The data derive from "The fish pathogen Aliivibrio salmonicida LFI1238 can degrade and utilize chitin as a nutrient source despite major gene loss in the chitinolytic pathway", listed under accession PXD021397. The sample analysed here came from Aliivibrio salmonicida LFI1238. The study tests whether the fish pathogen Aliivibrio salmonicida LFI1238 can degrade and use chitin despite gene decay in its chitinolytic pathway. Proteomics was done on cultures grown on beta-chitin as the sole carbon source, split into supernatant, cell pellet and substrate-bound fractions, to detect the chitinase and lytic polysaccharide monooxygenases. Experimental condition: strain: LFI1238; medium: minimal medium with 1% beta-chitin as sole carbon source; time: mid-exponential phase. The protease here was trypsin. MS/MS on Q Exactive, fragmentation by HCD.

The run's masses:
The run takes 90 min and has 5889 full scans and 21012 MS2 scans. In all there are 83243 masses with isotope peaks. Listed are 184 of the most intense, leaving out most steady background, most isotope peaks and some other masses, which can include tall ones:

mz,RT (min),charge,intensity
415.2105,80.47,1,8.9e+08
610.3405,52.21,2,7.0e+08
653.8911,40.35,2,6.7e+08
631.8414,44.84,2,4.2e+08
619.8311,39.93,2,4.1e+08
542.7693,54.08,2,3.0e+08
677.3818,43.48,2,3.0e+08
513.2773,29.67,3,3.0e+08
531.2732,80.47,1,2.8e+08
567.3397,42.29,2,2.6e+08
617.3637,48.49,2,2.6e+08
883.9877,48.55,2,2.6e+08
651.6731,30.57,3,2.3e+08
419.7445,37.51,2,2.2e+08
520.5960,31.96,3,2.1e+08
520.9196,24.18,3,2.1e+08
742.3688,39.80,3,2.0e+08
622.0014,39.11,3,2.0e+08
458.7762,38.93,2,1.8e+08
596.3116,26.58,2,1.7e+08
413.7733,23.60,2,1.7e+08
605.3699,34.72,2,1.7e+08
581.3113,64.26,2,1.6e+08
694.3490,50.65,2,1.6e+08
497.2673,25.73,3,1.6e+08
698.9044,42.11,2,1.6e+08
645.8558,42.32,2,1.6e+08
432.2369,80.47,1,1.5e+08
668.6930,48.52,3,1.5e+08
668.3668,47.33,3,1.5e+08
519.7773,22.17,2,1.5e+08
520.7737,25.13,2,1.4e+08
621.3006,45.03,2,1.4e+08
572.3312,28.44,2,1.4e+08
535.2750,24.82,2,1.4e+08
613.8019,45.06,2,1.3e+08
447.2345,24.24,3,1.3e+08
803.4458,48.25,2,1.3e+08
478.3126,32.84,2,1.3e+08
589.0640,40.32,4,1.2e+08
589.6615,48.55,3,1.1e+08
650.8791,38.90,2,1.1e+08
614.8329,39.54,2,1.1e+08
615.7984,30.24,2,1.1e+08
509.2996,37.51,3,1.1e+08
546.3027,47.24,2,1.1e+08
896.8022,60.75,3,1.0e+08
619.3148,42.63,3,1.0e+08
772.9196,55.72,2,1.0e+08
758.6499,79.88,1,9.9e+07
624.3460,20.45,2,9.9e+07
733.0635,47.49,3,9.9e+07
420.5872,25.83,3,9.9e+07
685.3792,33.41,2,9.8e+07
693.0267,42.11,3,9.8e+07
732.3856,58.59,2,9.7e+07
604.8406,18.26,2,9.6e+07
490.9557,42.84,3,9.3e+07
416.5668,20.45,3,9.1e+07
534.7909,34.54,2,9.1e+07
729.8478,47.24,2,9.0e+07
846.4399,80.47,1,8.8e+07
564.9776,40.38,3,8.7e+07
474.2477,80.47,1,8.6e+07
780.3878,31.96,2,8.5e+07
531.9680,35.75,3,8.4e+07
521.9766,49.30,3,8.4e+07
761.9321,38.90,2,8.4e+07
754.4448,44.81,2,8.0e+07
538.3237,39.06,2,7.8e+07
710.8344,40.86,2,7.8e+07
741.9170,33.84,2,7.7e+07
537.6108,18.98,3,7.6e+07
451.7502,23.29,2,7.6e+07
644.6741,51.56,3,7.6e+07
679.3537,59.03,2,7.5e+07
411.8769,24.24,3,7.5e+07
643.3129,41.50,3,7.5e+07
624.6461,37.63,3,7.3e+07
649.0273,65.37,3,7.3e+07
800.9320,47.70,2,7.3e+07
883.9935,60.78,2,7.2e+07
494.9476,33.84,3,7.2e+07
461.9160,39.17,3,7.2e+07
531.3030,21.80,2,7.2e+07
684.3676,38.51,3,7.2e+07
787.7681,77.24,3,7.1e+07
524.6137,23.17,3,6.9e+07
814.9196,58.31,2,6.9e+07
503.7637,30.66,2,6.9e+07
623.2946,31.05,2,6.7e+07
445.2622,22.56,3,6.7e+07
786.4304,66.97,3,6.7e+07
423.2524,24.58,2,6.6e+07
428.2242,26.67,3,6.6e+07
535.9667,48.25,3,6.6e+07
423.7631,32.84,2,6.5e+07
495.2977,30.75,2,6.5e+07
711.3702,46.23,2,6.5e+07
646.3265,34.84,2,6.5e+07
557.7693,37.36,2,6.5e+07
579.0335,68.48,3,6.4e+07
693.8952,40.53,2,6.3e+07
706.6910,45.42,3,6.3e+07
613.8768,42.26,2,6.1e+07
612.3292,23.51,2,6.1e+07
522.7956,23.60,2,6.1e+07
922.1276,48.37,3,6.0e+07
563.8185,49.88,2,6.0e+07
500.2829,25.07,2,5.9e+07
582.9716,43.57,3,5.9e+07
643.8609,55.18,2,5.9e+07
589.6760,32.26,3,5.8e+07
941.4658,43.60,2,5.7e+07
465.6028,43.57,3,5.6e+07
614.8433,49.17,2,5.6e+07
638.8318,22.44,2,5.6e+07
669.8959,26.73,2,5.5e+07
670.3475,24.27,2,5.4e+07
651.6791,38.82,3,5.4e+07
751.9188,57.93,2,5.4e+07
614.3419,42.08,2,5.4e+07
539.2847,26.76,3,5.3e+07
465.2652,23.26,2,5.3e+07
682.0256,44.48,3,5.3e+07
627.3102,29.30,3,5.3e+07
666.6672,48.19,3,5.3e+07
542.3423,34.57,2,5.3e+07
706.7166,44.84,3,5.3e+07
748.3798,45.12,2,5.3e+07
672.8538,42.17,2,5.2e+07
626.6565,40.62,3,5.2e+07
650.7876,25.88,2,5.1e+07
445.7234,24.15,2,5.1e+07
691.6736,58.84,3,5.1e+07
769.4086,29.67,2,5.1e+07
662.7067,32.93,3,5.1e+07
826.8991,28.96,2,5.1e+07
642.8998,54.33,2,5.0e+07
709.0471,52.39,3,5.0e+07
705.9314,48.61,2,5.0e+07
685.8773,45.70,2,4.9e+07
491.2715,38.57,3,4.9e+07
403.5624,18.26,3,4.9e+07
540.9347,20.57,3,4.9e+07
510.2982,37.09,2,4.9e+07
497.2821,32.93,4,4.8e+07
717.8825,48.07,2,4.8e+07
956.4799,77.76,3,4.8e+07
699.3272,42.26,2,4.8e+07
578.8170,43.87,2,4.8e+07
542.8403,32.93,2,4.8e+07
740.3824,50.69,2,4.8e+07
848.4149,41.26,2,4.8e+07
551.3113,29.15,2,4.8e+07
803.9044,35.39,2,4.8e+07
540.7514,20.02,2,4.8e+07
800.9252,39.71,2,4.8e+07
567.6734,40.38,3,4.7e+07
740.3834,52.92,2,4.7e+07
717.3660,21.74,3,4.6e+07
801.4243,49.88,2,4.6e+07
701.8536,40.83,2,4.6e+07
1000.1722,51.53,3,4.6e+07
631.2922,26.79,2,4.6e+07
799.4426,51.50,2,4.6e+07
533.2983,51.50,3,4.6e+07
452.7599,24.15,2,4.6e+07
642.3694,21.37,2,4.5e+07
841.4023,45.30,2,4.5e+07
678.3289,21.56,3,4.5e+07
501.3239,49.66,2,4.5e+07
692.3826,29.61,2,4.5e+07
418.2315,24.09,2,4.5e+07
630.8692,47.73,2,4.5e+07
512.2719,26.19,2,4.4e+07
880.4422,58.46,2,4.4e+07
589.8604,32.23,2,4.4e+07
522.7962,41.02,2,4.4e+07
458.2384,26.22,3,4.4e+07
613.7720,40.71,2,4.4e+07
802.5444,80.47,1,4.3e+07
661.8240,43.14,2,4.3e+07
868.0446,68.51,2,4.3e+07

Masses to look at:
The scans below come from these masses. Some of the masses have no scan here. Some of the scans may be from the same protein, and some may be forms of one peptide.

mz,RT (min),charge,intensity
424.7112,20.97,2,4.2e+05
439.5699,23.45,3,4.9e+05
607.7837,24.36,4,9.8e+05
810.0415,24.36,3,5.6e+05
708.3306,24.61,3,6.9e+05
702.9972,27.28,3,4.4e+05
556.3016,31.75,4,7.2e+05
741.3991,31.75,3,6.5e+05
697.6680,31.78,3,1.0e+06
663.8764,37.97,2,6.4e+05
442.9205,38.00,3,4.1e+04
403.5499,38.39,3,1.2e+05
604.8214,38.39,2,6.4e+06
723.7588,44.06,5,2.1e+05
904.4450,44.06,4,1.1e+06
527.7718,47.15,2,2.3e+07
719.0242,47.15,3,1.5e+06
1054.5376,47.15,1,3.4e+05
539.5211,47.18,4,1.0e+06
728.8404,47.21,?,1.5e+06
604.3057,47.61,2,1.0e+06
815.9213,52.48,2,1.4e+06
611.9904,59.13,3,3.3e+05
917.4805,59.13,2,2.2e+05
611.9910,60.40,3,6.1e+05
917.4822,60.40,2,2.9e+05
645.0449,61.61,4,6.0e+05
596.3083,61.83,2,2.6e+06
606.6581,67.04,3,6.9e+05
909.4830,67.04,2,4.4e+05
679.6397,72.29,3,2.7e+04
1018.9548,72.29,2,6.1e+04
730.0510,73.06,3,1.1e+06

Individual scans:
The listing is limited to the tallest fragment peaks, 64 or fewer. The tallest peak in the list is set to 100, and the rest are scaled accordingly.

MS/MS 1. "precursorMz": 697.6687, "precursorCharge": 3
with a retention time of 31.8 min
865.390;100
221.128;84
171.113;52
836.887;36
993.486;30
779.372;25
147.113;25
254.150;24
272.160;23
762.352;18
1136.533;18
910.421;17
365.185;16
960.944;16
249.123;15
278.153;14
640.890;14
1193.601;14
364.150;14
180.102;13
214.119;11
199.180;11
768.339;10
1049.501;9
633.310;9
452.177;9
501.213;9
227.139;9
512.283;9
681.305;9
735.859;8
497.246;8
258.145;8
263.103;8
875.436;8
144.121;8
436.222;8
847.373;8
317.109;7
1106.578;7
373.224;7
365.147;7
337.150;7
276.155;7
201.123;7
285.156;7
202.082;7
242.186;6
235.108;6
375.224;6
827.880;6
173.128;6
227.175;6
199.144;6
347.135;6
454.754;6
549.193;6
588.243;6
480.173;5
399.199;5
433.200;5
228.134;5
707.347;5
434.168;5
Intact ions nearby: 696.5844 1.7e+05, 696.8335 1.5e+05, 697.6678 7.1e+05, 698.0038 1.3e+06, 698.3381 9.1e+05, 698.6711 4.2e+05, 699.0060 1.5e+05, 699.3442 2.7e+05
Top candidate: GITFDSGGYSIKPSGGMASMK, 0.99
From: Peptidase B (Aminopeptidase B) (pepB, B6EGY2)
Peak annotations: 147.113 (y1); 171.113 (b2); 173.128 (internal-SI-28); 201.123 (internal-SI); 202.082 (internal-SGG); 221.128 (internal-TF-28); 235.108 (internal-FD-28); 242.186 (internal-IK); 249.123 (internal-TF); 254.150 (b3-18); 263.103 (internal-FD); 272.160 (b3); 278.153 (y2); 317.109 (internal-DSGG); 364.150 (internal-TFD); 365.147 (internal-SGGY); 365.185 (y3); 433.200 (y9^2+); 436.222 (y4); 497.246 (y10^2+); 501.213 (internal-PSGGMA); 681.305 (y7); 707.347 (y14^2+); 735.859 (y15^2+); 768.339 (y8); 779.372 (y16^2+); 827.880 (y17-18^2+); 836.887 (y17^2+); 847.373 (y9-18); 865.390 (y9); 910.421 (y18^2+); 960.944 (y19^2+); 993.486 (y10); 1106.578 (y11); 1193.601 (y12)

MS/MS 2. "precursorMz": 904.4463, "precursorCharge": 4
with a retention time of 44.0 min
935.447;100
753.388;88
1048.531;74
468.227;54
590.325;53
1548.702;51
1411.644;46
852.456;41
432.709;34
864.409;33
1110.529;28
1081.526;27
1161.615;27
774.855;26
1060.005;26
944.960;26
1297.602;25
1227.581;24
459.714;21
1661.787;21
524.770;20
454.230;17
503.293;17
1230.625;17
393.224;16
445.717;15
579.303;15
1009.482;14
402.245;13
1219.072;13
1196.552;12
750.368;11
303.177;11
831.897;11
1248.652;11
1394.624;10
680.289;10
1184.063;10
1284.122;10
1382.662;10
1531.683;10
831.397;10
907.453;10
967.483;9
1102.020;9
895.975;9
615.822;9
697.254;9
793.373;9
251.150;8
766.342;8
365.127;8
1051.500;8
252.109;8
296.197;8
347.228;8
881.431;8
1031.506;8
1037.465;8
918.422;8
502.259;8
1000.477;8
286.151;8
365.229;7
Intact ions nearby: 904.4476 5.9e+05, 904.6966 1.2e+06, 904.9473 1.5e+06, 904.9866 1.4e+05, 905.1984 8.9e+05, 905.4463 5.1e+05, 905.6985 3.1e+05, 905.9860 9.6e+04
Top candidate: ALAHWGNNALLSFTTEGAVIHNTDNDVYSTVQR, 0.99
From: Peptidase B (Aminopeptidase B) (pepB, B6EGY2)
Peak annotations: 251.150 (internal-IH); 252.109 (internal-HN); 286.151 (y2-17); 303.177 (y2); 365.229 (a4); 393.224 (b4); 402.245 (y3); 432.709 (b8^2+); 459.714 (b9-17^2+); 468.227 (b9^2+); 503.293 (y4); 524.770 (b10^2+); 579.303 (b5); 590.325 (y5); 615.822 (b12-18^2+); 750.368 (b7); 753.388 (y6); 766.342 (y13-17^2+); 774.855 (y13^2+); 831.397 (y14^2+); 831.897 (y14^2+ 13C); 852.456 (y7); 864.409 (b8); 907.453 (a9); 918.422 (b9-17); 935.447 (b9); 944.960 (y17^2+); 967.483 (y8); 1000.477 (y18-18^2+); 1009.482 (y18^2+); 1031.506 (b10-17); 1048.531 (b10); 1051.500 (y19-17^2+); 1060.005 (y19^2+); 1081.526 (y9); 1102.020 (y20-17^2+); 1110.529 (y20^2+); 1161.615 (b11); 1184.063 (y21^2+); 1196.552 (y10); 1219.072 (y22-17^2+); 1227.581 (y22^2+); 1248.652 (b12); 1284.122 (y23^2+); 1297.602 (y11); 1394.624 (y12-17); 1411.644 (y12); 1531.683 (y13-17); 1548.702 (y13); 1661.787 (y14)

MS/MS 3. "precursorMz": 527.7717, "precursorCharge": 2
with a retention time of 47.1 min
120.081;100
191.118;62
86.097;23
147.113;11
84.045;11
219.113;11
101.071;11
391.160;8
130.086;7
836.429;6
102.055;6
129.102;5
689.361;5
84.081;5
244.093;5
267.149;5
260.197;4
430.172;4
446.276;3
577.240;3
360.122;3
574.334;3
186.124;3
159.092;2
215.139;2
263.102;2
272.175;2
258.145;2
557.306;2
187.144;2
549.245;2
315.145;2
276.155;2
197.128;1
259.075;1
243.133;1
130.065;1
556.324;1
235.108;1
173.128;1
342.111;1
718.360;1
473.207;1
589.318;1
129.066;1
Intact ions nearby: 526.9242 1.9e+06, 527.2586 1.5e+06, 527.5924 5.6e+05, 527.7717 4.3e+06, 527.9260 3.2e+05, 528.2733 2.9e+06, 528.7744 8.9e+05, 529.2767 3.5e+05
Top candidate: AFFDQWIK, 0.99
From: Bacterial extracellular solute-binding protein (VSAL_II0445, B6ER69)
Peak annotations: 84.045 (immonium Q-17); 84.081 (immonium K-17); 86.097 (immonium L/I); 101.071 (immonium Q); 120.081 (immonium F); 129.102 (y1-18); 130.086 (y1-17); 147.113 (y1); 159.092 (immonium W); 191.118 (a2); 219.113 (b2); 235.108 (internal-FD-28); 244.093 (internal-DQ); 260.197 (y2); 263.102 (internal-FD); 315.145 (internal-QW); 391.160 (internal-FDQ); 430.172 (internal-DQW); 446.276 (y3); 556.324 (y4-18); 557.306 (y4-17); 574.334 (y4); 577.240 (internal-FDQW); 689.361 (y5); 836.429 (y6)

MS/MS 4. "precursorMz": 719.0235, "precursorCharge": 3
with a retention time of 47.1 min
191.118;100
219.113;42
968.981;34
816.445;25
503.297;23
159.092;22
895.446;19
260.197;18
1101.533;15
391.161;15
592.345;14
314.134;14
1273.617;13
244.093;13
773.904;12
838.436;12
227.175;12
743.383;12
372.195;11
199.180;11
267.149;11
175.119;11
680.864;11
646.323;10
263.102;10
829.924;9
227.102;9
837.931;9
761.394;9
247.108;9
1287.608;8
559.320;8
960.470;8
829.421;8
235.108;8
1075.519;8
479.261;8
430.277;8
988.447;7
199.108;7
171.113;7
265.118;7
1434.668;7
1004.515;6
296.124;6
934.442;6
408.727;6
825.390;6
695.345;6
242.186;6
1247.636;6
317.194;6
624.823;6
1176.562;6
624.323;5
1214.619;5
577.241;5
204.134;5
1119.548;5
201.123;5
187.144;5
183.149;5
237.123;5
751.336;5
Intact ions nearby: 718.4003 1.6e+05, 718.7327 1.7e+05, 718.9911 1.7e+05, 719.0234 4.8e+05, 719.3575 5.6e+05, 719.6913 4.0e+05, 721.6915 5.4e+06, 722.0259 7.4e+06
Against scan 3, this peptide measures about 1100.52 Da heavier. Shared peaks include that scan's b2 and y2. Shifted by that mass: that scan's y1 to 1247.636 (y10 here).
Top candidate: AFFDQWIKDRTEDGWLK, 0.99
From: Bacterial extracellular solute-binding protein (VSAL_II0445, B6ER69)
Peak annotations: 159.092 (immonium W); 191.118 (a2); 219.113 (b2); 235.108 (internal-FD-28); 242.186 (y2-18); 244.093 (internal-DQ); 260.197 (y2); 263.102 (internal-FD); 391.161 (internal-FDQ); 503.297 (y4); 577.241 (internal-FDQW); 624.323 (y10^2+); 624.823 (y10^2+ 13C); 646.323 (y15^3+); 680.864 (y11^2+); 695.345 (y16^3+); 773.904 (y12^2+); 829.421 (y13-17^2+); 829.924 (y13-17^2+ 13C); 837.931 (y13^2+); 838.436 (y13^2+ 13C); 895.446 (y14^2+); 960.470 (y15-17^2+); 968.981 (y15^2+); 1004.515 (y8); 1101.533 (y9-18); 1119.548 (y9); 1247.636 (y10)

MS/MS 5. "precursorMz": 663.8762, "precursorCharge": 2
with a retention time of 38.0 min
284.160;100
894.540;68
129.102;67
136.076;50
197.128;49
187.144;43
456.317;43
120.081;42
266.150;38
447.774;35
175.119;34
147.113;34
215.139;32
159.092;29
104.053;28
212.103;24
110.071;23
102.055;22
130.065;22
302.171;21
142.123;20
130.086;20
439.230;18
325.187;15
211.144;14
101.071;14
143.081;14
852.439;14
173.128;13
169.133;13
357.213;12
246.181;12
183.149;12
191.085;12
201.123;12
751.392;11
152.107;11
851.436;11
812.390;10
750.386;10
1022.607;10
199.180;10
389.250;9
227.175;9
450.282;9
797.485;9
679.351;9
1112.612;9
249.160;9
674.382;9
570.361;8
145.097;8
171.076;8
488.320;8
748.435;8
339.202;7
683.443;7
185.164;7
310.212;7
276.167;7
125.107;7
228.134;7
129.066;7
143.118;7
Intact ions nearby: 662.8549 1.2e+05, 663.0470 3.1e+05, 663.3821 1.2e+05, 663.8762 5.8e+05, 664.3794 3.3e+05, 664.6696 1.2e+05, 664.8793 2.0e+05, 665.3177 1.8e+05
Top candidate: LTSMPNLNPLVK, 0.99
From: Chemotaxis protein methyltransferase CheV (cheV, B6EJH0)
Peak annotations: 104.053 (immonium M); 129.102 (y1-18); 130.086 (y1-17); 147.113 (y1); 187.144 (a2); 197.128 (b2-18); 212.103 (internal-PN); 215.139 (b2); 228.134 (internal-NL); 246.181 (y2); 284.160 (b3-18); 302.171 (b3); 310.212 (internal-PLV); 325.187 (internal-PNL); 439.230 (internal-PNLN); 447.774 (y8^2+); 456.317 (y4); 570.361 (y5); 683.443 (y6); 797.485 (y7); 894.540 (y8); 1112.612 (y10)
Another precursor seems to contribute: LPIRVELEALTANDFKR, 3+, precursor 662.38. Ions: 175.119 (y1); 211.144 (b2); 450.282 (y3); 679.351 (y5); 750.386 (y6); 851.436 (y7)

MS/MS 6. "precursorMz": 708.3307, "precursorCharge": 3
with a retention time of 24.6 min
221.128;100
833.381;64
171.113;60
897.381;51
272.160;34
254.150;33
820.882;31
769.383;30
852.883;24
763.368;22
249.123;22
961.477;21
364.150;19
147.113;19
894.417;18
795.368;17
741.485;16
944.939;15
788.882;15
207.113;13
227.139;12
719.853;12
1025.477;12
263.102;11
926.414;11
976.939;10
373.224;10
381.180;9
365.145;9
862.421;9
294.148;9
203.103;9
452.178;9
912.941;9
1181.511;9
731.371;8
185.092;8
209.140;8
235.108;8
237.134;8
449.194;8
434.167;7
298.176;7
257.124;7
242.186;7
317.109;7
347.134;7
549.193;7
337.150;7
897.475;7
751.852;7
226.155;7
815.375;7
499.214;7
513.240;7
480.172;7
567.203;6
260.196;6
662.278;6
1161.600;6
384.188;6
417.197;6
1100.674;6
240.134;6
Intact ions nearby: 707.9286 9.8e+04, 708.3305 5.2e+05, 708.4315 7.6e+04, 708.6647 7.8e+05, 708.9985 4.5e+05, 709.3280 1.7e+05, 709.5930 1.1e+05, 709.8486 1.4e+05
Against scan 1, the neutral mass is about 31.99 Da heavier. Recurring here: scan 1's b2, b3 and y1. Moved by the same mass, divided by the ion's charge: scan 1's y9 to 897.381, y9^2+ to 449.194, y10 to 1025.477, y10^2+ to 513.240, y15^2+ to 751.852.
Top candidate: GITFDSGGYSIKPSGGM(+15.99)ASM(+15.99)K, 0.99
From: Peptidase B (Aminopeptidase B) (pepB, B6EGY2)
Peak annotations: 147.113 (y1); 171.113 (b2); 254.150 (b3-18); 272.160 (b3); 294.148 (y2); 317.109 (internal-DSGG); 364.150 (y3-17); 365.145 (internal-SGGY); 381.180 (y3); 417.197 (y9-64^2+); 449.194 (y9^2+); 513.240 (y10^2+); 719.853 (y15-64^2+); 751.852 (y15^2+); 763.368 (y16-64^2+); 795.368 (y16^2+); 820.882 (y17-64^2+); 833.381 (y9-64); 852.883 (y17^2+); 894.417 (y18-64^2+); 897.381 (y9); 926.414 (y18^2+); 944.939 (y19-64^2+); 961.477 (y10-64); 976.939 (y19^2+); 1025.477 (y10); 1161.600 (y12-64)

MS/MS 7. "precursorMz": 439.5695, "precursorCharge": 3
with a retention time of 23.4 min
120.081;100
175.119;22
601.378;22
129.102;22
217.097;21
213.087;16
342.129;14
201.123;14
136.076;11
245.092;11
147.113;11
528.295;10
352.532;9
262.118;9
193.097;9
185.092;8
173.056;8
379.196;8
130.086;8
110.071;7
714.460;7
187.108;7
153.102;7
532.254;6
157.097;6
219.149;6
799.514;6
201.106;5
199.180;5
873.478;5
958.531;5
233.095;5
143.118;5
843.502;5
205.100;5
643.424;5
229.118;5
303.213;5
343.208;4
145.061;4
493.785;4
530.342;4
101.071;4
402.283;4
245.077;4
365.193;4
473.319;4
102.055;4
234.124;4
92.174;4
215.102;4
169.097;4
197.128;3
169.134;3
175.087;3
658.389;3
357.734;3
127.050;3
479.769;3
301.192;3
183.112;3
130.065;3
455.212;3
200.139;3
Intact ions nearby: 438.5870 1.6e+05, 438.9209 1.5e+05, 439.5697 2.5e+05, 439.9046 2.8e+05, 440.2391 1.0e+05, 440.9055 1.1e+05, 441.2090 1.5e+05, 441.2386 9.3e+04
Top candidate: FNPDELGAAVKR, 0.99
From: Chemotaxis protein methyltransferase CheV (cheV, B6EJH0)
Peak annotations: 102.055 (immonium E); 120.081 (immonium F); 175.119 (y1); 185.092 (internal-PD-28); 213.087 (internal-PD); 234.124 (a2); 245.077 (internal-DE); 245.092 (b2-17); 262.118 (b2); 301.192 (y6^2+); 303.213 (y2); 342.129 (internal-PDE); 352.532 (y10^3+); 357.734 (y7^2+); 402.283 (y3); 455.212 (internal-PDEL); 473.319 (y4); 479.769 (y9^2+); 528.295 (y10^2+); 601.378 (y6); 714.460 (y7); 843.502 (y8); 958.531 (y9)

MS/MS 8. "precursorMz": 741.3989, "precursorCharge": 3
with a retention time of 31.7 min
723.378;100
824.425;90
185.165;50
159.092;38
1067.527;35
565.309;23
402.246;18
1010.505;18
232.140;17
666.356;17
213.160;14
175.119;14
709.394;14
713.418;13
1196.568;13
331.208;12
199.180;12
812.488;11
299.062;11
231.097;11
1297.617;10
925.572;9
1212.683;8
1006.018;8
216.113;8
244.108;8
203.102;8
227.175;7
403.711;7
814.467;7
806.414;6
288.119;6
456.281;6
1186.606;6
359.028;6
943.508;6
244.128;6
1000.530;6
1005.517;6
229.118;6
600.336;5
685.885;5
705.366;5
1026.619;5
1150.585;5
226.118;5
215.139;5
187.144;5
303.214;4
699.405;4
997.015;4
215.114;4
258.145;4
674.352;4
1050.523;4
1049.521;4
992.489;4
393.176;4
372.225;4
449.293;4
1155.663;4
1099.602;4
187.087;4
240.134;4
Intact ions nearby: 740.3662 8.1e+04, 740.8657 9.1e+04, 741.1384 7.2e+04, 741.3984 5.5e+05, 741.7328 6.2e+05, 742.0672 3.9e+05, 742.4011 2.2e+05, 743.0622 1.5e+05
Top candidate: IVKDKDLLTEGWTGTYAVGR, 0.99
From: Peptidase B (Aminopeptidase B) (pepB, B6EGY2)
Peak annotations: 159.092 (immonium W); 175.119 (y1); 185.165 (a2); 187.144 (internal-LT-28); 199.180 (internal-LL-28); 203.102 (internal-TE-28); 213.160 (b2); 215.114 (y2-17); 215.139 (internal-LT); 216.113 (internal-GW-28); 227.175 (internal-LL); 229.118 (internal-DL); 231.097 (internal-TE); 232.140 (y2); 244.108 (internal-GW); 244.128 (internal-KD); 288.119 (internal-TEG); 331.208 (y3); 372.225 (internal-KDK); 393.176 (internal-GTYA); 402.246 (y4); 403.711 (y8-18^2+); 456.281 (b4); 565.309 (y5); 666.356 (y6); 699.405 (b6); 705.366 (y7-18); 723.378 (y7); 806.414 (y8-18); 812.488 (b7); 824.425 (y8); 925.572 (b8); 992.489 (y9-18); 1005.517 (y18^2+); 1006.018 (y18^2+ 13C); 1010.505 (y9); 1026.619 (b9); 1049.521 (y10-18); 1050.523 (y10-18 13C); 1067.527 (y10); 1155.663 (b10); 1196.568 (y11); 1212.683 (b11); 1297.617 (y12)

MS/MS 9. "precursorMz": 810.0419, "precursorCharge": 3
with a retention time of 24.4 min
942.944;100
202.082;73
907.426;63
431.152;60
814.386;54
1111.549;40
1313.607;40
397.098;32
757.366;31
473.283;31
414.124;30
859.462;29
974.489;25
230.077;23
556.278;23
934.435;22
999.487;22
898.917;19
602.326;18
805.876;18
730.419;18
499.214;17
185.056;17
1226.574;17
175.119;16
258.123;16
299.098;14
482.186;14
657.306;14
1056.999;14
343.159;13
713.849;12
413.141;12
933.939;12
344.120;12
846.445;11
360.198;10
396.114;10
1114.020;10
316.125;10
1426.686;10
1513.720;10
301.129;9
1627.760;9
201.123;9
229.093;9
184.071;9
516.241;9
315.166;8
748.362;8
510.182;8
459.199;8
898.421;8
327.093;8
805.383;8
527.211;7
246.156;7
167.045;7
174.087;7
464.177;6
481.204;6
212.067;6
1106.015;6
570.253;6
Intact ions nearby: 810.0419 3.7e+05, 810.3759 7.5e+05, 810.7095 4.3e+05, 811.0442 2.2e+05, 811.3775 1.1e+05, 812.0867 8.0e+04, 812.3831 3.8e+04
Top candidate: SNNDIAWNSLSDHDEKELNAR, 0.99
From: Peptidase B (Aminopeptidase B) (pepB, B6EGY2)
Peak annotations: 174.087 (a2); 175.119 (y1); 184.071 (b2-18); 185.056 (b2-17); 201.123 (internal-SL); 202.082 (b2); 229.093 (internal-NN); 230.077 (internal-ND); 246.156 (y2); 258.123 (internal-AW); 299.098 (b3-17); 301.129 (internal-WN); 315.166 (internal-NSL); 316.125 (b3); 343.159 (internal-NDI); 344.120 (internal-NND); 360.198 (y3); 413.141 (b4-18); 414.124 (b4-17); 431.152 (b4); 459.199 (internal-AWNS); 473.283 (y4); 527.211 (b5-17); 556.278 (y9^2+); 602.326 (y5); 657.306 (y11^2+); 713.849 (y12^2+); 730.419 (y6); 748.362 (y13-18^2+); 757.366 (y13^2+); 805.383 (y14-18^2+); 805.876 (y14-17^2+); 814.386 (y14^2+); 859.462 (y7); 898.421 (y15-18^2+); 898.917 (y15-17^2+); 907.426 (y15^2+); 933.939 (y16-18^2+); 934.435 (y16-17^2+); 942.944 (y16^2+); 974.489 (y8); 999.487 (y17^2+); 1056.999 (y18^2+); 1111.549 (y9); 1114.020 (y19^2+); 1226.574 (y10); 1313.607 (y11); 1426.686 (y12); 1513.720 (y13); 1627.760 (y14)

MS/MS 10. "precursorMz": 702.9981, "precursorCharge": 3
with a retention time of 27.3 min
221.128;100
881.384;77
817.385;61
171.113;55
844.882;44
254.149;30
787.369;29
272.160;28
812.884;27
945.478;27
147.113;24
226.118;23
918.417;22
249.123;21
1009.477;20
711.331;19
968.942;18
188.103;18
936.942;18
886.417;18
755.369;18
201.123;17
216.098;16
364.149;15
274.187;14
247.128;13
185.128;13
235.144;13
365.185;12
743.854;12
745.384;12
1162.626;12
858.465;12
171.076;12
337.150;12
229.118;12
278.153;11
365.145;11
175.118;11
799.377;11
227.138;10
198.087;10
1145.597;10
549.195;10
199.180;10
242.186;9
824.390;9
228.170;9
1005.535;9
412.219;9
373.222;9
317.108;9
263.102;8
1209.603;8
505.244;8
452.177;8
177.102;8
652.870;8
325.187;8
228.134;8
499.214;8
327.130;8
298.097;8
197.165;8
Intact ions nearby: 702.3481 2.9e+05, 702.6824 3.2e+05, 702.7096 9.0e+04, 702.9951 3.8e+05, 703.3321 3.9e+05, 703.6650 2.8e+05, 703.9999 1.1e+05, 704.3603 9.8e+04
Relative to scan 6, the neutral mass is about 16.00 Da lighter. Shared peaks include scan 6's b2, b3 and y1. Moved by the same mass, divided by the ion's charge: that scan's y2 to 278.153, y3 to 365.185, y9 to 881.384, y10 to 1009.477, y10^2+ to 505.244.
Top candidate: GITFDSGGYSIKPSGGM(+15.99)ASMK, 0.99
From: Peptidase B (Aminopeptidase B) (pepB, B6EGY2)
Peak annotations: 147.113 (y1); 171.113 (b2); 254.149 (b3-18); 272.160 (b3); 278.153 (y2); 317.108 (internal-DSGG); 364.149 (internal-TFD); 365.145 (internal-SGGY); 365.185 (y3); 505.244 (y10^2+); 743.854 (y15^2+); 755.369 (y16-64^2+); 787.369 (y16^2+); 812.884 (y17-64^2+); 817.385 (y9-64); 844.882 (y17^2+); 881.384 (y9); 886.417 (y18-64^2+); 918.417 (y18^2+); 936.942 (y19-64^2+); 945.478 (y10-64); 968.942 (y19^2+); 1009.477 (y10); 1145.597 (y12-64); 1209.603 (y12)

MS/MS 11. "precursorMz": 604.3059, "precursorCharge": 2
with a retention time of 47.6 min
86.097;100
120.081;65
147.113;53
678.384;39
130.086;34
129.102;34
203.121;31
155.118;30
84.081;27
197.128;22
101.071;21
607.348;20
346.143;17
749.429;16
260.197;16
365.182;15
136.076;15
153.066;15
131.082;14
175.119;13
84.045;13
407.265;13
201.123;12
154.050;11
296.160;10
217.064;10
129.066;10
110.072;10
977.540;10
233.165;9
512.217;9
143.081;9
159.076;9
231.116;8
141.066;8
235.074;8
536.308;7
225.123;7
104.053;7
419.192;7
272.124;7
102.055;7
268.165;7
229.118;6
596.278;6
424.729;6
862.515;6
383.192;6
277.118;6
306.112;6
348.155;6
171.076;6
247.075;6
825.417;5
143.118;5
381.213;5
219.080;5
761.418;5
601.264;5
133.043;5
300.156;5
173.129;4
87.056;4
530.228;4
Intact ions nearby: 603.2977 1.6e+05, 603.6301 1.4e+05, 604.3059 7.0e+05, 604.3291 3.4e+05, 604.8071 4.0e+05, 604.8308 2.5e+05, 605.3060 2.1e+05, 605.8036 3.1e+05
Top candidate: (-17.03)-QLASM(+15.99)AAEFIK, 0.99
From: Peptidase B (Aminopeptidase B) (pepB, B6EGY2)
Peak annotations: 84.045 (a1); 84.081 (immonium K-17); 86.097 (immonium L/I); 101.071 (immonium Q); 102.055 (immonium E); 104.053 (immonium M); 120.081 (immonium F); 129.102 (y1-18); 130.086 (y1-17); 131.082 (internal-AS-28); 141.066 (internal-AS-18); 143.081 (internal-AA); 147.113 (y1); 159.076 (internal-AS); 197.128 (a2); 217.064 (internal-SM(+15.99)-18); 219.080 (internal-M(+15.99)A); 225.123 (b2); 235.074 (internal-SM(+15.99)); 260.197 (y2); 268.165 (a3); 272.124 (internal-AAE); 277.118 (internal-EF); 296.160 (b3); 306.112 (internal-ASM(+15.99)); 348.155 (internal-AEF); 365.182 (b4-18); 383.192 (b4); 407.265 (y3); 419.192 (internal-AAEF); 512.217 (b5-18); 530.228 (b5); 536.308 (y4); 601.264 (b6); 607.348 (y5); 678.384 (y6); 761.418 (y7-64); 825.417 (y7)
Another precursor seems to contribute: VMDLAAFTLAR, 2+, precursor 604.33. Ions: 175.119 (y1); 231.116 (b2); 346.143 (b3); 749.429 (y7); 862.515 (y8); 977.540 (y9)

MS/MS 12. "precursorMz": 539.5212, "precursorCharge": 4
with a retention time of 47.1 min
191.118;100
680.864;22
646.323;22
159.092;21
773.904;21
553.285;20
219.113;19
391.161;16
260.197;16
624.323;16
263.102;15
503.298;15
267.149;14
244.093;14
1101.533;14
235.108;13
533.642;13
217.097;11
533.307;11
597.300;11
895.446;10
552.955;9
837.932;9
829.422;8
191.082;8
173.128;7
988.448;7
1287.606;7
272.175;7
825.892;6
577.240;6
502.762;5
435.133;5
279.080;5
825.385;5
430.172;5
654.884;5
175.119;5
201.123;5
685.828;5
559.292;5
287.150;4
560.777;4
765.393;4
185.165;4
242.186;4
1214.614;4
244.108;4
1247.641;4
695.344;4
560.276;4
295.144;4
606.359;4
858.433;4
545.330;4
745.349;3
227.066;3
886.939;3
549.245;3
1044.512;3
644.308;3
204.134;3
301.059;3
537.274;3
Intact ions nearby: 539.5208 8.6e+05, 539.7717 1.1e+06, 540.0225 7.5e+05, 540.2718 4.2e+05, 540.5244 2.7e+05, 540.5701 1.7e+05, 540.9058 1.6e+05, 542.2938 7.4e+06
Same neutral mass as scan 4, at another charge and at about the same time. Recurring here: scan 4's y10, y10^2+, y11^2+, y12^2+, y13^2+, y14^2+, y15^3+ and y16^3+.
Top candidate: AFFDQWIKDRTEDGWLK, 0.99
From: Bacterial extracellular solute-binding protein (VSAL_II0445, B6ER69)
Peak annotations: 159.092 (immonium W); 191.118 (a2); 219.113 (b2); 235.108 (internal-FD-28); 242.186 (y2-18); 244.093 (internal-DQ); 244.108 (internal-GW); 260.197 (y2); 263.102 (internal-FD); 267.149 (internal-FF-28); 295.144 (internal-FF); 391.161 (internal-FDQ); 430.172 (internal-DQW); 502.762 (y8^2+); 503.298 (y4); 560.276 (y9^2+); 560.777 (y9^2+ 13C); 577.240 (internal-FDQW); 597.300 (y14^3+); 624.323 (y10^2+); 646.323 (y15^3+); 680.864 (y11^2+); 695.344 (y16^3+); 765.393 (y12-17^2+); 773.904 (y12^2+); 829.422 (y13-17^2+); 837.932 (y13^2+); 886.939 (y14-17^2+); 895.446 (y14^2+); 1101.533 (y9-18); 1247.641 (y10)

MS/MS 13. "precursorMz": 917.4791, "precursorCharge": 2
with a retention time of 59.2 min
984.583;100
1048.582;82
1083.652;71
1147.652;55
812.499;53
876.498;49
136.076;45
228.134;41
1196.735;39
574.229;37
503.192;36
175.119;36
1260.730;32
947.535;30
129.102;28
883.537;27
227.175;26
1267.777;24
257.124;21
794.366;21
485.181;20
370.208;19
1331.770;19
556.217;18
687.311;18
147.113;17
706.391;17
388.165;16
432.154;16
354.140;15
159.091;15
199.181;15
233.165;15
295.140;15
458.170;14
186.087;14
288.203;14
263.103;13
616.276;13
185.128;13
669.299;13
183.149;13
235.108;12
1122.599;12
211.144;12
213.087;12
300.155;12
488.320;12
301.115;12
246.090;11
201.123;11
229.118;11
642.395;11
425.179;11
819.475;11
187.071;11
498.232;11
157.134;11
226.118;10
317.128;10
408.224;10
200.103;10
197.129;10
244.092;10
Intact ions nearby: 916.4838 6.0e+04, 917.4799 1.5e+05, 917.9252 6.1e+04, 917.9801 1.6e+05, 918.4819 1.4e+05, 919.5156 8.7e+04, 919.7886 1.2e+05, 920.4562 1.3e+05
Top candidate: ADMGGAALVTAGLAM(+15.99)SILR, 0.99
From: Peptidase B (Aminopeptidase B) (pepB, B6EGY2)
Peak annotations: 175.119 (y1); 186.087 (internal-GGA); 187.071 (b2); 200.103 (internal-GAA); 246.090 (internal-MGG); 257.124 (internal-GGAA); 288.203 (y2); 317.128 (internal-MGGA); 432.154 (b5); 485.181 (b6-18); 488.320 (y4); 503.192 (b6); 556.217 (b7-18); 574.229 (b7); 642.395 (y6-64); 669.299 (b8-18); 687.311 (b8); 706.391 (y6); 812.499 (y8-64); 819.475 (y7); 876.498 (y8); 883.537 (y9-64); 947.535 (y9); 984.583 (y10-64); 1048.582 (y10); 1083.652 (y11-64); 1147.652 (y11); 1196.735 (y12-64); 1260.730 (y12); 1267.777 (y13-64); 1331.770 (y13)

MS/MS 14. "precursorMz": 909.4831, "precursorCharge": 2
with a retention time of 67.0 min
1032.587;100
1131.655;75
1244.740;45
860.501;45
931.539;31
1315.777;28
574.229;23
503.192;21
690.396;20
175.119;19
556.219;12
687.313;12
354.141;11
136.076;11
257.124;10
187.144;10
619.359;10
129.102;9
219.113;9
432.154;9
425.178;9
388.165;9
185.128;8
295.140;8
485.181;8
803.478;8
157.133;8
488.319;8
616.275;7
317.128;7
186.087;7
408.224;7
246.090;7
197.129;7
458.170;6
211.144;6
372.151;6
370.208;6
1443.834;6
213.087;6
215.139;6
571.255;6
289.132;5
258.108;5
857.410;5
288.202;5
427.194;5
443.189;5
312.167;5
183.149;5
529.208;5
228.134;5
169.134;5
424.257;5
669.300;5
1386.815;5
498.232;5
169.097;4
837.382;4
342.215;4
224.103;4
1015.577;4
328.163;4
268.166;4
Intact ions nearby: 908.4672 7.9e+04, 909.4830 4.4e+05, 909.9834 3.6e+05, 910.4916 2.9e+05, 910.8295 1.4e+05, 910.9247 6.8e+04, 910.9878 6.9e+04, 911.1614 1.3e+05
Against scan 13, the neutral mass is about 15.99 Da lighter. Shared peaks include that scan's b5, b6, b7, b8, y1, y2 and y4. Shifted by that mass: scan 13's y6 to 690.396, y7 to 803.478, y8 to 860.501, y9 to 931.539, y10 to 1032.587.
Top candidate: ADMGGAALVTAGLAMSILR, 0.99
From: Peptidase B (Aminopeptidase B) (pepB, B6EGY2)
Peak annotations: 157.133 (internal-AL-28); 175.119 (y1); 185.128 (internal-AL); 186.087 (internal-GGA); 246.090 (internal-MGG); 257.124 (internal-GGAA); 288.202 (y2); 317.128 (internal-MGGA); 432.154 (b5); 485.181 (b6-18); 488.319 (y4); 503.192 (b6); 556.219 (b7-18); 574.229 (b7); 619.359 (y5); 669.300 (b8-18); 687.313 (b8); 690.396 (y6); 803.478 (y7); 860.501 (y8); 931.539 (y9); 1032.587 (y10); 1131.655 (y11); 1244.740 (y12); 1315.777 (y13); 1386.815 (y14); 1443.834 (y15)

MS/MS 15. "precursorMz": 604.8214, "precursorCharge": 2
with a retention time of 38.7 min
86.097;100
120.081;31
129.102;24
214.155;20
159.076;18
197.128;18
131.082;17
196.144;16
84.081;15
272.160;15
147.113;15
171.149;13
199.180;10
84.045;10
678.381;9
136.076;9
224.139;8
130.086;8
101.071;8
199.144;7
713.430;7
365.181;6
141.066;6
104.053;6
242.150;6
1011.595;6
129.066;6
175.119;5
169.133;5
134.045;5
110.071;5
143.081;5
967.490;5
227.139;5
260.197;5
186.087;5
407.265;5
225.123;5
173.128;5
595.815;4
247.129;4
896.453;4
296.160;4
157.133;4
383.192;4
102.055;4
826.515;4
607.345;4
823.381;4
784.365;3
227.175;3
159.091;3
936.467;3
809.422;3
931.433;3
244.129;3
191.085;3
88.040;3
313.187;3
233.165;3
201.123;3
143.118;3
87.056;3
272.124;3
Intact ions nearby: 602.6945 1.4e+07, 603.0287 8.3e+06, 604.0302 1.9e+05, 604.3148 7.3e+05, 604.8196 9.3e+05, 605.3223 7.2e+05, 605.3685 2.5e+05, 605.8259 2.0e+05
Against scan 11, the neutral mass is about 1.03 Da heavier. Recurring here: that scan's y1, y2, y3, y5 and y6.
Top candidate: QLASMAAEFIK, 0.99
From: Peptidase B (Aminopeptidase B) (pepB, B6EGY2)
Peak annotations: 84.045 (immonium E-18); 84.081 (immonium K-17); 86.097 (immonium L/I); 101.071 (a1); 102.055 (immonium E); 104.053 (immonium M); 120.081 (immonium F); 129.102 (y1-18); 130.086 (y1-17); 131.082 (internal-AS-28); 141.066 (internal-AS-18); 143.081 (internal-AA); 147.113 (y1); 159.076 (internal-AS); 214.155 (a2); 224.139 (b2-18); 225.123 (b2-17); 242.150 (b2); 260.197 (y2); 272.124 (internal-AAE); 272.160 (internal-LAS); 296.160 (b3-17); 313.187 (b3); 383.192 (b4-17); 407.265 (y3); 595.815 (prec-18^2+); 607.345 (y5); 678.381 (y6); 784.365 (b8-18); 809.422 (y7); 896.453 (y8); 931.433 (b9-18); 967.490 (y9)

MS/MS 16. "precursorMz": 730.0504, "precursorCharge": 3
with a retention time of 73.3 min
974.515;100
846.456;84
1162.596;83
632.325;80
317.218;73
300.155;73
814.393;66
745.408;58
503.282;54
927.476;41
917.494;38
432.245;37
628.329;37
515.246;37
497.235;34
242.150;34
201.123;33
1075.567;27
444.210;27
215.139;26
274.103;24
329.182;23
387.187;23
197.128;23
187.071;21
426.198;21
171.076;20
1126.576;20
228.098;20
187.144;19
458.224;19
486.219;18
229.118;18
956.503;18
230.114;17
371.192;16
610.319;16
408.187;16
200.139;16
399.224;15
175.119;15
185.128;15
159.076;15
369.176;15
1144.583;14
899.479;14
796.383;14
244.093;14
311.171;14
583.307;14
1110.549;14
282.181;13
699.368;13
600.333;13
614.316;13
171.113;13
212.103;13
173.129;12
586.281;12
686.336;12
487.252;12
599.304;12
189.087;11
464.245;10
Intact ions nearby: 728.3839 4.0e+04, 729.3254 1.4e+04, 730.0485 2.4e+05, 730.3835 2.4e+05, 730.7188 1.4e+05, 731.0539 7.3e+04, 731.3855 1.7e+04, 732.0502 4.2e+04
Top candidate: no peptide assigned

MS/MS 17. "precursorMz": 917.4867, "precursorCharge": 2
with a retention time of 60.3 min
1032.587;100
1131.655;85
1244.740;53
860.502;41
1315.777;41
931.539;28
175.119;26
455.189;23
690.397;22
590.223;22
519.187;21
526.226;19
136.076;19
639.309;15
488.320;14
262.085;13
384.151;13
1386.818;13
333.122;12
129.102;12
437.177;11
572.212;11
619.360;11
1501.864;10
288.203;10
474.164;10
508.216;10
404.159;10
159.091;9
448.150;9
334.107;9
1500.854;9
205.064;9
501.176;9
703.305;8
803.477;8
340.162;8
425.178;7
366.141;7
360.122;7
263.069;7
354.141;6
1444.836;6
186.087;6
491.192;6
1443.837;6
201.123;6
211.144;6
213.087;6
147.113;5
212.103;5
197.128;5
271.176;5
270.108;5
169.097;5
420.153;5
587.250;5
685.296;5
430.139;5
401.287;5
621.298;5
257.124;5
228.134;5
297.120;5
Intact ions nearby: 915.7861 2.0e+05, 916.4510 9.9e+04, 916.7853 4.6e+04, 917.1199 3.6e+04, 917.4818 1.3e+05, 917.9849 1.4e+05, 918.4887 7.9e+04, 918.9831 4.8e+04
Same precursor as scan 13. A modification may sit on another residue here, which would move the fragments between the two sites. Shared peaks include scan 13's y1, y2 and y4.
Top candidate: ADM(+15.99)GGAALVTAGLAMSILR, 0.99
From: Peptidase B (Aminopeptidase B) (pepB, B6EGY2)
Peak annotations: 175.119 (y1); 186.087 (internal-GGA); 201.123 (internal-VT); 205.064 (internal-M(+15.99)G); 257.124 (internal-GGAA); 262.085 (internal-M(+15.99)GG); 263.069 (internal-DM(+15.99)); 270.108 (b3-64); 271.176 (y2-17); 288.203 (y2); 333.122 (internal-M(+15.99)GGA); 334.107 (b3); 384.151 (b5-64); 401.287 (y3); 420.153 (a5); 430.139 (b5-18); 448.150 (b5); 455.189 (b6-64); 488.320 (y4); 491.192 (a6); 501.176 (b6-18); 519.187 (b6); 526.226 (b7-64); 572.212 (b7-18); 590.223 (b7); 619.360 (y5); 639.309 (b8-64); 685.296 (b8-18); 690.397 (y6); 703.305 (b8); 803.477 (y7); 860.502 (y8); 931.539 (y9); 1032.587 (y10); 1131.655 (y11); 1244.740 (y12); 1315.777 (y13); 1386.818 (y14); 1443.837 (y15); 1444.836 (y15 13C); 1500.854 (y16); 1501.864 (y16 13C)

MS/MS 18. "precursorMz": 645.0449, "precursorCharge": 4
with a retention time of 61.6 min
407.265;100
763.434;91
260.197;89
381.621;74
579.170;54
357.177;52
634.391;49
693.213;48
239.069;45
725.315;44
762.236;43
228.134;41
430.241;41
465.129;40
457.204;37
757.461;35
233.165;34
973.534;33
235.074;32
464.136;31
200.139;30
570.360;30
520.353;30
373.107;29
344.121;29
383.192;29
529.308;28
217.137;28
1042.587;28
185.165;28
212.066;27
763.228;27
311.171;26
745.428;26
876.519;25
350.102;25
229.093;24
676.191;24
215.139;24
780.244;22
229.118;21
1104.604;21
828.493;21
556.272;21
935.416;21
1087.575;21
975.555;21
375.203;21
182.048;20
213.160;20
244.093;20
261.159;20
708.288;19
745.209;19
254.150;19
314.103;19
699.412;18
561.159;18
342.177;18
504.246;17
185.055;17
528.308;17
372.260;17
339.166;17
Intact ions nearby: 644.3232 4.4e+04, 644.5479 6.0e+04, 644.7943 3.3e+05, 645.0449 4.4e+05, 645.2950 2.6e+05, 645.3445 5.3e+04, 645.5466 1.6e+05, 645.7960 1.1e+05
Top candidate: no peptide assigned

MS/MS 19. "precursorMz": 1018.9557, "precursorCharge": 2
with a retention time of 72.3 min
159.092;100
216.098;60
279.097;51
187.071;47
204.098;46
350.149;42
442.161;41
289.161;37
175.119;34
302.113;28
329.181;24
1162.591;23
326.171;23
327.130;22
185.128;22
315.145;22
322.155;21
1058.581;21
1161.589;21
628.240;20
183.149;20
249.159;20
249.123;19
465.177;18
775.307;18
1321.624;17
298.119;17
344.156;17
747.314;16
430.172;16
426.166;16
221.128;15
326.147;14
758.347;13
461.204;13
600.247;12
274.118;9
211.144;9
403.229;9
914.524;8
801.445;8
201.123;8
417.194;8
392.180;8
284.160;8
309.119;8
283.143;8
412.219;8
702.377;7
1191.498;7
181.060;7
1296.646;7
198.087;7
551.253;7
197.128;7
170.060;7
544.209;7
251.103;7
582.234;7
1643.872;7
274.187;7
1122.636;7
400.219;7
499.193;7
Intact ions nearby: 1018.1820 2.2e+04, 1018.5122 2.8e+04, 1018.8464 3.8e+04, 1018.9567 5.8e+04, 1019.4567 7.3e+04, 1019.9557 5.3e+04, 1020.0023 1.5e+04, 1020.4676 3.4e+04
Top candidate: YDYWFTSLDWQSQIAN, 0.90
From: Bacterial extracellular solute-binding protein (VSAL_II0445, B6ER69)
Peak annotations: 159.092 (immonium W); 187.071 (y2-17); 204.098 (y2); 251.103 (a2); 279.097 (b2); 326.147 (internal-QSQ-18); 329.181 (internal-SQI); 344.156 (internal-QSQ); 400.219 (internal-SQIA); 430.172 (internal-DWQ); 442.161 (b3); 465.177 (internal-DYW); 600.247 (a4); 628.240 (b4); 747.314 (a5); 775.307 (b5); 1191.498 (b9)
Another precursor seems to contribute: M(+15.99)QHLDEIIANATAEIEQAGSLVALDEVR, 3+, precursor 1018.18. Ions: 175.119 (y1); 274.187 (y2); 403.229 (y3); 702.377 (y6); 801.445 (y7); 914.524 (y8); 1058.581 (y10)

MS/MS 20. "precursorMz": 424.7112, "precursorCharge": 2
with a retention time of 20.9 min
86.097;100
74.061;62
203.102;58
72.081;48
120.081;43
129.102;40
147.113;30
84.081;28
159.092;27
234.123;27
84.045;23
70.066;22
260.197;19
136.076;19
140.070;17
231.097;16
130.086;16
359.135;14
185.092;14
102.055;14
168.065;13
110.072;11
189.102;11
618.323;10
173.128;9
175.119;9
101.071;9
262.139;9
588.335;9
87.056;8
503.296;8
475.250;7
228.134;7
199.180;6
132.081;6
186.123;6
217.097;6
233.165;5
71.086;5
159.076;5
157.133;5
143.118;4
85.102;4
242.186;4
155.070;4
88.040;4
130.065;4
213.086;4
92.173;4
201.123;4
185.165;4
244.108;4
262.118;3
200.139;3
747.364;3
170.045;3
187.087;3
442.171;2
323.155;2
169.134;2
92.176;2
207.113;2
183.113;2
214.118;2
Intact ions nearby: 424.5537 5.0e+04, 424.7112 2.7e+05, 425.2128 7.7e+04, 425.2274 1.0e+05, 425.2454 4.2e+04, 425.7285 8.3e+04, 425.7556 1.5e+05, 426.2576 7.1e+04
Top candidate: TEDGWLK, 0.99
From: Bacterial extracellular solute-binding protein (VSAL_II0445, B6ER69)
Peak annotations: 74.061 (a1); 84.045 (immonium E-18); 84.081 (immonium K-17); 86.097 (immonium L/I); 88.040 (immonium D); 102.055 (immonium E); 129.102 (y1-18); 130.086 (y1-17); 147.113 (y1); 159.092 (immonium W); 203.102 (a2); 213.086 (b2-18); 231.097 (b2); 242.186 (y2-18); 244.108 (internal-GW); 260.197 (y2); 359.135 (internal-DGW); 503.296 (y4); 618.323 (y5); 747.364 (y6)

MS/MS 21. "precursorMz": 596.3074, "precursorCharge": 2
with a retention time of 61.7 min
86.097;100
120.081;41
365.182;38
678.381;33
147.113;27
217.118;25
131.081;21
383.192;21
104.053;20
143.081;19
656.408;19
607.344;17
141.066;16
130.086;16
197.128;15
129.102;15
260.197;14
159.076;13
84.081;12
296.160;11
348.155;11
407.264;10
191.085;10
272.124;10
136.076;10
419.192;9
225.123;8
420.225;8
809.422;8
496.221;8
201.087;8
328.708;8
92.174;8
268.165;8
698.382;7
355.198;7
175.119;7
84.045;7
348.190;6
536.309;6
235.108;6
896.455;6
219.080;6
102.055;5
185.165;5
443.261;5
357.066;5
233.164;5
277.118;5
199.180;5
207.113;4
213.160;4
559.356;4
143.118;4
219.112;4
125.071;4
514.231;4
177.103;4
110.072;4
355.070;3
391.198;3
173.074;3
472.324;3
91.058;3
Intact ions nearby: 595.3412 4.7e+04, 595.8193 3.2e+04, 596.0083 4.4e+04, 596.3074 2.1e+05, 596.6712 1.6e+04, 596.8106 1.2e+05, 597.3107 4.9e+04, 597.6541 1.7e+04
Relative to scan 11, the neutral mass is about 16.00 Da lighter. Recurring here: that scan's b3, b4, y1, y2, y3, y4, y5 and y6. Moved by the same mass: that scan's b5 to 514.231, y7 to 809.422.
Top candidate: (-17.03)-QLASMAAEFIK, 0.99
From: Peptidase B (Aminopeptidase B) (pepB, B6EGY2)
Peak annotations: 84.045 (a1); 84.081 (immonium K-17); 86.097 (immonium L/I); 102.055 (immonium E); 104.053 (immonium M); 120.081 (immonium F); 129.102 (y1-18); 130.086 (y1-17); 131.081 (internal-AS-28); 141.066 (internal-AS-18); 143.081 (internal-AA); 147.113 (y1); 159.076 (internal-AS); 191.085 (internal-SM-28); 197.128 (a2); 201.087 (internal-AE); 207.113 (b2-18); 219.080 (internal-SM); 225.123 (b2); 260.197 (y2); 268.165 (a3); 272.124 (internal-AAE); 277.118 (internal-EF); 296.160 (b3); 348.155 (internal-AEF); 355.198 (a4); 365.182 (b4-18); 383.192 (b4); 407.264 (y3); 419.192 (internal-AAEF); 496.221 (b5-18); 514.231 (b5); 536.309 (y4); 607.344 (y5); 678.381 (y6); 809.422 (y7); 896.455 (y8)

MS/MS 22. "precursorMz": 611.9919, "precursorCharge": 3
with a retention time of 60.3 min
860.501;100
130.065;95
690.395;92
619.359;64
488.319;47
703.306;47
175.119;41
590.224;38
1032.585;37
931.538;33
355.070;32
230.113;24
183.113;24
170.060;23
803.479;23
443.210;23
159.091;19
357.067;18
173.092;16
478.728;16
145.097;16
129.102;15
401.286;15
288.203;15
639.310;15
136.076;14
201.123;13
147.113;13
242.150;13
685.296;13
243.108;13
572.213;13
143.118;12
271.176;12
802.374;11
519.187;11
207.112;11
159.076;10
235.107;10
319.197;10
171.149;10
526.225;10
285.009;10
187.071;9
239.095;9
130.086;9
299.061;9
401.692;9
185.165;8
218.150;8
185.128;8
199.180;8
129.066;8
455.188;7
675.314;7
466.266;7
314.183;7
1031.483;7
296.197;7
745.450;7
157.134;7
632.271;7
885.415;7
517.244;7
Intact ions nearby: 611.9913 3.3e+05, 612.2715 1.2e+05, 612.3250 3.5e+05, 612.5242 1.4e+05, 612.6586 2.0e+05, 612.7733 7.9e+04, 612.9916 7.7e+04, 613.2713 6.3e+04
The same neutral mass as scan 17, in a different charge state and at about the same time. Recurring here: that scan's y3, y4, y5, y6, y7, y8, y9 and y10.
Top candidate: ADM(+15.99)GGAALVTAGLAMSILR, 0.99
From: Peptidase B (Aminopeptidase B) (pepB, B6EGY2)
Peak annotations: 129.066 (internal-GA); 145.097 (internal-TA-28); 157.134 (internal-AL-28); 159.076 (a2); 173.092 (internal-TA); 175.119 (y1); 183.113 (internal-VT-18); 185.128 (internal-AL); 187.071 (b2); 201.123 (internal-VT); 230.113 (internal-TAG); 242.150 (internal-AGL); 271.176 (y2-17); 288.203 (y2); 401.286 (y3); 455.188 (b6-64); 488.319 (y4); 519.187 (b6); 526.225 (b7-64); 572.213 (b7-18); 590.224 (b7); 619.359 (y5); 639.310 (b8-64); 675.314 (a8); 685.296 (b8-18); 690.395 (y6); 703.306 (b8); 802.374 (b9); 803.479 (y7); 860.501 (y8); 885.415 (b10-18); 931.538 (y9); 1031.483 (b12); 1032.585 (y10)

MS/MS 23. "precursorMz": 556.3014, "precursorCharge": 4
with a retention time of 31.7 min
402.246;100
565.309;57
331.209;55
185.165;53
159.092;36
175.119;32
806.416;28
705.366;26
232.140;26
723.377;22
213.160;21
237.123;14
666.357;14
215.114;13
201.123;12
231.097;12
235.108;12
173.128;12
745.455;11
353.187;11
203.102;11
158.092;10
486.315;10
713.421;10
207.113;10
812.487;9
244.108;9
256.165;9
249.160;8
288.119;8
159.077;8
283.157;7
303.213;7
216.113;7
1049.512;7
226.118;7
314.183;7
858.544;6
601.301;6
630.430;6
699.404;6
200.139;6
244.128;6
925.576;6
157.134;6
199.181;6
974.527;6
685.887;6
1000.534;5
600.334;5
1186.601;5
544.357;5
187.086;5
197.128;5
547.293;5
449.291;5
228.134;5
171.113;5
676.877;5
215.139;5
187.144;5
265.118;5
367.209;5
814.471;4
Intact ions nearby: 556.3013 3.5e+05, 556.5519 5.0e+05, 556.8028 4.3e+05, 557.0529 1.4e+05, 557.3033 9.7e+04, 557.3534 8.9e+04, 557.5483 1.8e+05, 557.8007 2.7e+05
Same neutral mass as scan 8, at another charge and at about the same time. Recurring here: scan 8's b8, y1, y2, y3, y4, y5, y6 and y7.
Top candidate: IVKDKDLLTEGWTGTYAVGR, 0.99
From: Peptidase B (Aminopeptidase B) (pepB, B6EGY2)
Peak annotations: 158.092 (y1-17); 159.077 (internal-TG); 159.092 (immonium W); 171.113 (internal-AV); 175.119 (y1); 185.165 (a2); 187.144 (internal-LT-28); 197.128 (internal-LT-18); 203.102 (internal-TE-28); 207.113 (internal-YA-28); 213.160 (b2); 215.114 (y2-17); 215.139 (internal-LT); 216.113 (internal-GW-28); 228.134 (internal-AVG); 231.097 (internal-TE); 232.140 (y2); 235.108 (internal-YA); 237.123 (internal-TY-28); 244.108 (internal-GW); 244.128 (internal-KD); 265.118 (internal-TY); 283.157 (y5^2+); 288.119 (internal-TEG); 314.183 (y3-17); 331.209 (y3); 353.187 (y7-18^2+); 402.246 (y4); 565.309 (y5); 666.357 (y6); 699.404 (b6); 705.366 (y7-18); 723.377 (y7); 806.416 (y8-18); 812.487 (b7); 925.576 (b8); 1049.512 (y10-18)

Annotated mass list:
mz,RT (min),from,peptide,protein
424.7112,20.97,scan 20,TEDGWLK,Bacterial extracellular solute-binding protein (B6ER69)
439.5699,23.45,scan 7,FNPDELGAAVKR,cheV
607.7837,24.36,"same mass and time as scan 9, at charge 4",SNNDIAWNSLSDHDEKELNAR,pepB
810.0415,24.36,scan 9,SNNDIAWNSLSDHDEKELNAR,pepB
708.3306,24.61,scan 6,GITFDSGGYSIKPSGGM(+15.99)ASM(+15.99)K,pepB
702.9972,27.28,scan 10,GITFDSGGYSIKPSGGM(+15.99)ASMK,pepB
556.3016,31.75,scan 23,IVKDKDLLTEGWTGTYAVGR,pepB
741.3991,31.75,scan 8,IVKDKDLLTEGWTGTYAVGR,pepB
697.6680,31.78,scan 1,GITFDSGGYSIKPSGGMASMK,pepB
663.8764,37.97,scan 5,LTSMPNLNPLVK,cheV
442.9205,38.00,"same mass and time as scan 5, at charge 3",LTSMPNLNPLVK,cheV
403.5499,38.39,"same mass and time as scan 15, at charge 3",QLASMAAEFIK,pepB
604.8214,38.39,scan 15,QLASMAAEFIK,pepB
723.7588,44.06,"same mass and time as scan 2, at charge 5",ALAHWGNNALLSFTTEGAVIHNTDNDVYSTVQR,pepB
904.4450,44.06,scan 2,ALAHWGNNALLSFTTEGAVIHNTDNDVYSTVQR,pepB
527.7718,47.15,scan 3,AFFDQWIK,Bacterial extracellular solute-binding protein (B6ER69)
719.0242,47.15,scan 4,AFFDQWIKDRTEDGWLK,Bacterial extracellular solute-binding protein (B6ER69)
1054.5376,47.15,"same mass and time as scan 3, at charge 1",AFFDQWIK,Bacterial extracellular solute-binding protein (B6ER69)
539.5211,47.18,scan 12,AFFDQWIKDRTEDGWLK,Bacterial extracellular solute-binding protein (B6ER69)
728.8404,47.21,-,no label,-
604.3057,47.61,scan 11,(-17.03)-QLASM(+15.99)AAEFIK,pepB
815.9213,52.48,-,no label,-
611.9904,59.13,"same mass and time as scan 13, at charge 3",ADMGGAALVTAGLAM(+15.99)SILR,pepB
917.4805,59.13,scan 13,ADMGGAALVTAGLAM(+15.99)SILR,pepB
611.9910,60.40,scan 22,ADM(+15.99)GGAALVTAGLAMSILR,pepB
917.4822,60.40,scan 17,ADM(+15.99)GGAALVTAGLAMSILR,pepB
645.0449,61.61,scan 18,no label,-
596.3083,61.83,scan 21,(-17.03)-QLASMAAEFIK,pepB
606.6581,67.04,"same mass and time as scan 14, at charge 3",ADMGGAALVTAGLAMSILR,pepB
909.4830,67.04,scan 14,ADMGGAALVTAGLAMSILR,pepB
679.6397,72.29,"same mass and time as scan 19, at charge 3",YDYWFTSLDWQSQIAN,Bacterial extracellular solute-binding protein (B6ER69)
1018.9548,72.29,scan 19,YDYWFTSLDWQSQIAN,Bacterial extracellular solute-binding protein (B6ER69)
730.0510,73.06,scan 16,no label,-

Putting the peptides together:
- Scans 1, 2, 6, 8, 9, 10, 11, 13, 14, 15, 17, 21, 22 and 23: 6 peptides of Peptidase B (Aminopeptidase B) (pepB, B6EGY2). These scans cover residues 14-46, 83-103, 125-135, 147-166 and 197-236 of its 428 residues.
- Scans 3, 4, 12, 19 and 20: 4 peptides of Bacterial extracellular solute-binding protein (VSAL_II0445, B6ER69). These scans cover residues 232-248 and 251-266 of its 266 residues.
- Scans 5 and 7: 2 peptides of Chemotaxis protein methyltransferase CheV (cheV, B6EJH0). These scans cover residues 49-60 and 291-302 of its 306 residues.